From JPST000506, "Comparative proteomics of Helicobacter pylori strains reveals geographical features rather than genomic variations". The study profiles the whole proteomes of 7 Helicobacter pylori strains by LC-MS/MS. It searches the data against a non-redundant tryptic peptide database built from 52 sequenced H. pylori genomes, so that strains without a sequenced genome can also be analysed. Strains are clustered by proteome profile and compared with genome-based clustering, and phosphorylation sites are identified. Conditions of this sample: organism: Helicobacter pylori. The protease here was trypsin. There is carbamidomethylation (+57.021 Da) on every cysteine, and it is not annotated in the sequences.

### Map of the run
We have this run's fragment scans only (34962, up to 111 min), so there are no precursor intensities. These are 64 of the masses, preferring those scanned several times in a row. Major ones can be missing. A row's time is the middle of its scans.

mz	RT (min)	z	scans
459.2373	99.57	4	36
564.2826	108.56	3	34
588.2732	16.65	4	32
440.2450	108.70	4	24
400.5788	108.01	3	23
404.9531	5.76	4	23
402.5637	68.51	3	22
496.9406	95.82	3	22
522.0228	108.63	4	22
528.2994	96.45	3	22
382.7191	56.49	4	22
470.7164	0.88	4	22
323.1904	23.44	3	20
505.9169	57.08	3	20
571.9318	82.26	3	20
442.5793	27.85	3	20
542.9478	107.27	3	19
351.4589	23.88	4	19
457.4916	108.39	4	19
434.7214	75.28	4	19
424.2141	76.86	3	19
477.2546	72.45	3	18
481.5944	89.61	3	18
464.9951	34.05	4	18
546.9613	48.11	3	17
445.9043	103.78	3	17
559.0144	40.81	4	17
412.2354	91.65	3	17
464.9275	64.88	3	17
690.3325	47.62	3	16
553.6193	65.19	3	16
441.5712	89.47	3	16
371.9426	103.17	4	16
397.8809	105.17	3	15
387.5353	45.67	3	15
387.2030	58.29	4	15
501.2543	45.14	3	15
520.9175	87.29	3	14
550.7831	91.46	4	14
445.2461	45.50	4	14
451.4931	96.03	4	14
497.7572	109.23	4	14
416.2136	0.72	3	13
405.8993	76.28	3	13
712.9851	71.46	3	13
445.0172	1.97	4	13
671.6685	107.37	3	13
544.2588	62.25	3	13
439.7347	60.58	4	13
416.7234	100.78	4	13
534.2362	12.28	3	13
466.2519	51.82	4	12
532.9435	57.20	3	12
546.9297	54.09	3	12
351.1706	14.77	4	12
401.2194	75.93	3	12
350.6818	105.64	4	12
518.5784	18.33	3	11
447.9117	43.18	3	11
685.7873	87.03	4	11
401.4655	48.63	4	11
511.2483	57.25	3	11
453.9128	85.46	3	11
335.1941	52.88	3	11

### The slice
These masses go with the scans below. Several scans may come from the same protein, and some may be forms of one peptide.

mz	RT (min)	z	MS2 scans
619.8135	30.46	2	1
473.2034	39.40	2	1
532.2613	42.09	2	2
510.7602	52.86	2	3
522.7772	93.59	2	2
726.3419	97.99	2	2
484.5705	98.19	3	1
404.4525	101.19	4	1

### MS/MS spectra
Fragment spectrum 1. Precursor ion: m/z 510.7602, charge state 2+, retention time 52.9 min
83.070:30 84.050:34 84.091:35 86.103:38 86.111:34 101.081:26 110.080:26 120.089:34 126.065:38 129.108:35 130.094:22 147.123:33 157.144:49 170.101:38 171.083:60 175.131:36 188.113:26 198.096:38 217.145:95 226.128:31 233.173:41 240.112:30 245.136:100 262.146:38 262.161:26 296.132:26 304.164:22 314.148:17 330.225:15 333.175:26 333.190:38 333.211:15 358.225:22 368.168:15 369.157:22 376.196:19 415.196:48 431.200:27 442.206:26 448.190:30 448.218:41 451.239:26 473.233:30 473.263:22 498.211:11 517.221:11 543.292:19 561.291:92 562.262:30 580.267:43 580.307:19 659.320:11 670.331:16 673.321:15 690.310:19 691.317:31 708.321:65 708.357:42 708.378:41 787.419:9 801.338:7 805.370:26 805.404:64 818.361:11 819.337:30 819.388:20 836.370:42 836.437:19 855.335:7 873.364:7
Ion assignments: 262.146 (y2) | 333.175 (y3) | 448.218 (y4) | 561.291 (y5) | 708.357 (y6) | 805.404 (y7) | 543.292 (y5-H2O) | 691.317 (y6-NH3) | 787.419 (y7-H2O) | 296.132 (b3-NH3) | 442.206 (b4-H2O) | 670.331 (b6-H2O)
ID: QSPFIDADK 99%
From: Lipoprotein (F7218_00370, A0A7K1NY36)

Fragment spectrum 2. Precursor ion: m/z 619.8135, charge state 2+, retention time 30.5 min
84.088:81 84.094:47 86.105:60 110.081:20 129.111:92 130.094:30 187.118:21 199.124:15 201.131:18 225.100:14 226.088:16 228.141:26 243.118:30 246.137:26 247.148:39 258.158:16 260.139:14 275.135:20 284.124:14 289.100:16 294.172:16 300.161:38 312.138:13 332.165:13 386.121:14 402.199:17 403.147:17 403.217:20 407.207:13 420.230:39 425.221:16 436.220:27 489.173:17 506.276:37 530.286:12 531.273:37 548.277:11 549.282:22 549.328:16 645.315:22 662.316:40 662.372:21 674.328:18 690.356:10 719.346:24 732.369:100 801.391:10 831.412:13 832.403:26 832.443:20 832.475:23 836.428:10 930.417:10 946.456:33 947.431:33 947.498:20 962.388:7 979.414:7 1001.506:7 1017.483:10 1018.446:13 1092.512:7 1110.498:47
Ion assignments: 420.230 (y3) | 548.277 (y4) | 662.316 (y5) | 832.443 (y7) | 947.431 (y8) | 1110.498 (y9) | 407.207 (b3) | 979.414 (b8) | 1092.512 (b9) | 403.217 (y3-NH3) | 531.273 (y4-NH3) | 645.315 (y5-NH3) | 930.417 (y8-NH3) | 275.135 (b2-NH3) | 674.328 (b6-NH3) | 801.391 (b7-H2O) | 962.388 (b8-NH3)
ID: KYDGINQCLK 99%
From: Lipoprotein (F7218_00370, A0A7K1NY36)

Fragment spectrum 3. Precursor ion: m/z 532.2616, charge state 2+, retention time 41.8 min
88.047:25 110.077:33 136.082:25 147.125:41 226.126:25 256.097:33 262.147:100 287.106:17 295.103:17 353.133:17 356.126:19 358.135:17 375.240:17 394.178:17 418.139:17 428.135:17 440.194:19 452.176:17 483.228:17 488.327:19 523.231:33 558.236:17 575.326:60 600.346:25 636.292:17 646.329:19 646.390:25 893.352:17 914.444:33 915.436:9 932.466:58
Ion assignments: 262.147 (y2) | 375.240 (y3) | 488.327 (y4) | 575.326 (y5) | 646.390 (y6) | 932.466 (y9) | 418.139 (b4) | 914.444 (y9-H2O) | 915.436 (y9-NH3) | 287.106 (internal GDN) | 358.135 (internal GDNA)
ID: MGDNASLIDK 99%
From: Glucose/galactose MFS transporter (B0X56_01545, A0ABD6QYH9)

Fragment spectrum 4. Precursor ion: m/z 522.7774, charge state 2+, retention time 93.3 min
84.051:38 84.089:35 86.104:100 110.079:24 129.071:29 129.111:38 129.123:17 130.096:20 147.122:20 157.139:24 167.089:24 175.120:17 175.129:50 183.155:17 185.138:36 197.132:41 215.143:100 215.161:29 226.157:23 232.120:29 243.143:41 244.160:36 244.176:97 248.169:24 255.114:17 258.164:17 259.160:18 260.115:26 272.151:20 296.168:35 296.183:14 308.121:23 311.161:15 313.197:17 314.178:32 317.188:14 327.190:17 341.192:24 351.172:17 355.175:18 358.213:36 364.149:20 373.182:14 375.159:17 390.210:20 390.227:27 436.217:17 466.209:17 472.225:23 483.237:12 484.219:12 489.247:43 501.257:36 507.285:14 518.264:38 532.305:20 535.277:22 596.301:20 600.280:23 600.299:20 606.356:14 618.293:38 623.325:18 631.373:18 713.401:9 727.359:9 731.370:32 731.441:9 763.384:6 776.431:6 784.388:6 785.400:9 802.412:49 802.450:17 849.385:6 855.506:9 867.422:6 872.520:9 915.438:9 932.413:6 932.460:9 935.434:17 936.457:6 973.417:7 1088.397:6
Ion assignments: 244.160 (y2) | 358.213 (y3) | 489.247 (y4) | 618.293 (y5) | 731.370 (y6) | 802.412 (y7) | 243.143 (b2) | 314.178 (b3) | 226.157 (y2-H2O) | 341.192 (y3-NH3) | 472.225 (y4-NH3) | 600.280 (y5-H2O) | 784.388 (y7-H2O) | 785.400 (y7-NH3) | 296.168 (b3-H2O) | 215.143 (a2)
ID: EIALEMNPK 99%
From: Lipoprotein (F7218_00370, A0A7K1NY36)

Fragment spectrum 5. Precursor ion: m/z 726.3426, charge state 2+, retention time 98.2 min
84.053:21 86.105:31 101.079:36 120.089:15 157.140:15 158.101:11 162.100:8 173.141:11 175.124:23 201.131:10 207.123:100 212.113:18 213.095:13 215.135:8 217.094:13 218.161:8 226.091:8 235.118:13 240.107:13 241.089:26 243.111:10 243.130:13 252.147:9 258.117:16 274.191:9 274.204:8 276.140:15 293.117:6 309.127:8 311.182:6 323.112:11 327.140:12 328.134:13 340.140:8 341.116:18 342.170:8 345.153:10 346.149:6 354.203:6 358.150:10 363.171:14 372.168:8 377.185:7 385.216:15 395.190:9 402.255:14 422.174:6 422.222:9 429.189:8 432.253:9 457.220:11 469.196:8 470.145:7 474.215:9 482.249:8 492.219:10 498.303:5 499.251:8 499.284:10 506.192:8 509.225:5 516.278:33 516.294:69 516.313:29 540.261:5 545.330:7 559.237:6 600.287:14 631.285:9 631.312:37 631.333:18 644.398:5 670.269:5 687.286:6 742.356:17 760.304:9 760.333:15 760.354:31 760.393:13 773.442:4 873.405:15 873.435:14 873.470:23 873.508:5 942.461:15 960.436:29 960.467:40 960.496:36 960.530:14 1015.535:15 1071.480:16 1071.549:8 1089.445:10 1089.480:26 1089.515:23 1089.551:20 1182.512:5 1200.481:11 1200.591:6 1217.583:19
Ion assignments: 175.124 (y1) | 274.191 (y2) | 402.255 (y3) | 516.294 (y4) | 631.312 (y5) | 760.354 (y6) | 873.435 (y7) | 960.467 (y8) | 1089.515 (y9) | 1217.583 (y10) | 235.118 (b2) | 363.171 (b3) | 492.219 (b4) | 385.216 (y3-NH3) | 499.251 (y4-NH3) | 742.356 (y6-H2O) | 372.168 (y6-NH3^2+) | 942.461 (y8-H2O) | 1071.480 (y9-H2O) | 1200.591 (y10-NH3) | 600.287 (y10-H2O^2+) | 217.094 (b2-H2O) | 345.153 (b3-H2O) | 346.149 (b3-NH3) | 474.215 (b4-H2O)
ID: SFQESLEDNQVR 99%
From: IS701 family transposase (BB451_07505, A0AB73QNB7)

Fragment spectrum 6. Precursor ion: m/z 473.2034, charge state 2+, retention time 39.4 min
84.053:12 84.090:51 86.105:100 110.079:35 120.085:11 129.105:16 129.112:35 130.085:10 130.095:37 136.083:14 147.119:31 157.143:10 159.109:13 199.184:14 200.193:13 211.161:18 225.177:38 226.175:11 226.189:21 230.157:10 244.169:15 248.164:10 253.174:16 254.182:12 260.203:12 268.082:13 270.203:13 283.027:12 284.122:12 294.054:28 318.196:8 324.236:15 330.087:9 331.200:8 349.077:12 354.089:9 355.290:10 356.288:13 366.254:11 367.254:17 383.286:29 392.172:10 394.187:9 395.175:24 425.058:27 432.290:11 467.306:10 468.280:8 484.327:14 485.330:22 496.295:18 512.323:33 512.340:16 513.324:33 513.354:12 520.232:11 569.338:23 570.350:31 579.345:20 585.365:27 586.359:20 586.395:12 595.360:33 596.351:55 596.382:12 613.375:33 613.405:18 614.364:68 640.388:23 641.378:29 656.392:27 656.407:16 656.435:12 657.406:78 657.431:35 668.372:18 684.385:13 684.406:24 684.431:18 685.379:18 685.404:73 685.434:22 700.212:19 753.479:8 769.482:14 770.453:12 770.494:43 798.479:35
Ion assignments: no ion series assigned
ID: unknown

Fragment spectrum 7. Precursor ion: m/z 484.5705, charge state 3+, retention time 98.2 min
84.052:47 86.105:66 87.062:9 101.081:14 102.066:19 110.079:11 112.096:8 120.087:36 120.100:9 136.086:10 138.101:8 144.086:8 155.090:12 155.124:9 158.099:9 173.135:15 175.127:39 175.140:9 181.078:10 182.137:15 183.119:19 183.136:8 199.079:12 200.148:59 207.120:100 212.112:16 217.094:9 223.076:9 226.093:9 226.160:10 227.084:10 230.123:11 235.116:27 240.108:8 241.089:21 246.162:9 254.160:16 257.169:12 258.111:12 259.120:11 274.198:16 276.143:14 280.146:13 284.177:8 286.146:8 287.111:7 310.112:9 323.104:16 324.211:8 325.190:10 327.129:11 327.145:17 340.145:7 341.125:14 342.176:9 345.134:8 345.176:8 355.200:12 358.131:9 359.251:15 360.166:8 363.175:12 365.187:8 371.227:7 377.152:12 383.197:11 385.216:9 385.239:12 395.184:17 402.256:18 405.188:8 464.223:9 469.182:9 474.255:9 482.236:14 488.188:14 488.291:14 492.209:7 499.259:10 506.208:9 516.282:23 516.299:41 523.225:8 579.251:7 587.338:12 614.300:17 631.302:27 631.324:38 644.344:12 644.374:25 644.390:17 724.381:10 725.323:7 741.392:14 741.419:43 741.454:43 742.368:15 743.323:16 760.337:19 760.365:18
Same neutral mass as scan 5, at another charge and at about the same time. Shared peaks include that scan's b3, b4, y1, y2, y3, y4, y5 and y6.
Ion assignments: 175.127 (y1) | 274.198 (y2) | 402.256 (y3) | 516.282 (y4) | 631.324 (y5) | 760.365 (y6) | 235.116 (b2) | 363.175 (b3) | 492.209 (b4) | 579.251 (b5) | 158.099 (y1-NH3) | 257.169 (y2-NH3) | 385.216 (y3-NH3) | 499.259 (y4-NH3) | 614.300 (y5-NH3) | 742.368 (y6-H2O) | 743.323 (y6-NH3) | 217.094 (b2-H2O) | 207.120 (a2) | 464.223 (a4) | 405.188 (internal FQE)
ID: SFQESLEDNQVR 99%
From: IS701 family transposase (BB451_07505, A0AB73QNB7)

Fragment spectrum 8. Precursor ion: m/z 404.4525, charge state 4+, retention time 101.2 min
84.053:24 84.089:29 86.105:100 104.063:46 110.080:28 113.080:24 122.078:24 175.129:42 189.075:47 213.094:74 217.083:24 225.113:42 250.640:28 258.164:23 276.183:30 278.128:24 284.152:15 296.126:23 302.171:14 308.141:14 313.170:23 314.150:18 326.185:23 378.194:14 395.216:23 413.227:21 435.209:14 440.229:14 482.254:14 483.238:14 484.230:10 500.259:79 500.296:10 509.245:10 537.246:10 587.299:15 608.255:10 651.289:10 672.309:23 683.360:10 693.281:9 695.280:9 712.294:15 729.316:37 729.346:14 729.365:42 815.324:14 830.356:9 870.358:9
Ion assignments: 413.227 (y3) | 500.259 (y4) | 250.640 (y4^2+) | 308.141 (y5^2+) | 672.309 (y6) | 729.316 (y7) | 830.356 (y8) | 189.075 (b2) | 258.164 (y2-H2O) | 395.216 (y3-H2O) | 482.254 (y4-H2O) | 483.238 (y4-NH3) | 712.294 (y7-NH3) | 870.358 (y9-NH3) | 435.209 (y9-H2O^2+) | 284.152 (b3-H2O)
ID: MGLPDTLGTGGDSHTR 90%
From: Aconitate hydratase B (acnB, P56418)

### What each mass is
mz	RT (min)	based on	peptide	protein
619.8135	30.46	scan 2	KYDGINQCLK	Lipoprotein (A0A7K1NY36)
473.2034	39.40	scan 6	not assigned	-
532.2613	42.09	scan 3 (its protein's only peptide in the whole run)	MGDNASLIDK	Glucose/galactose MFS transporter (A0ABD6QYH9) (rests on one peptide)
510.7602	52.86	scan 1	QSPFIDADK	Lipoprotein (A0A7K1NY36)
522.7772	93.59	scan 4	EIALEMNPK	Lipoprotein (A0A7K1NY36)
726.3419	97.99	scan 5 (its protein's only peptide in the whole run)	SFQESLEDNQVR	IS701 family transposase (A0AB73QNB7) (rests on one peptide)
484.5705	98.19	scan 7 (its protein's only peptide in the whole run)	SFQESLEDNQVR	IS701 family transposase (A0AB73QNB7) (rests on one peptide)
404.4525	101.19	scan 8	MGLPDTLGTGGDSHTR	acnB

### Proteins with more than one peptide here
- Scans 1, 2 and 4: 3 peptides of Lipoprotein (F7218_00370, A0A7K1NY36). These scans cover residues 58-67, 261-269 and 273-281 of its 394 residues.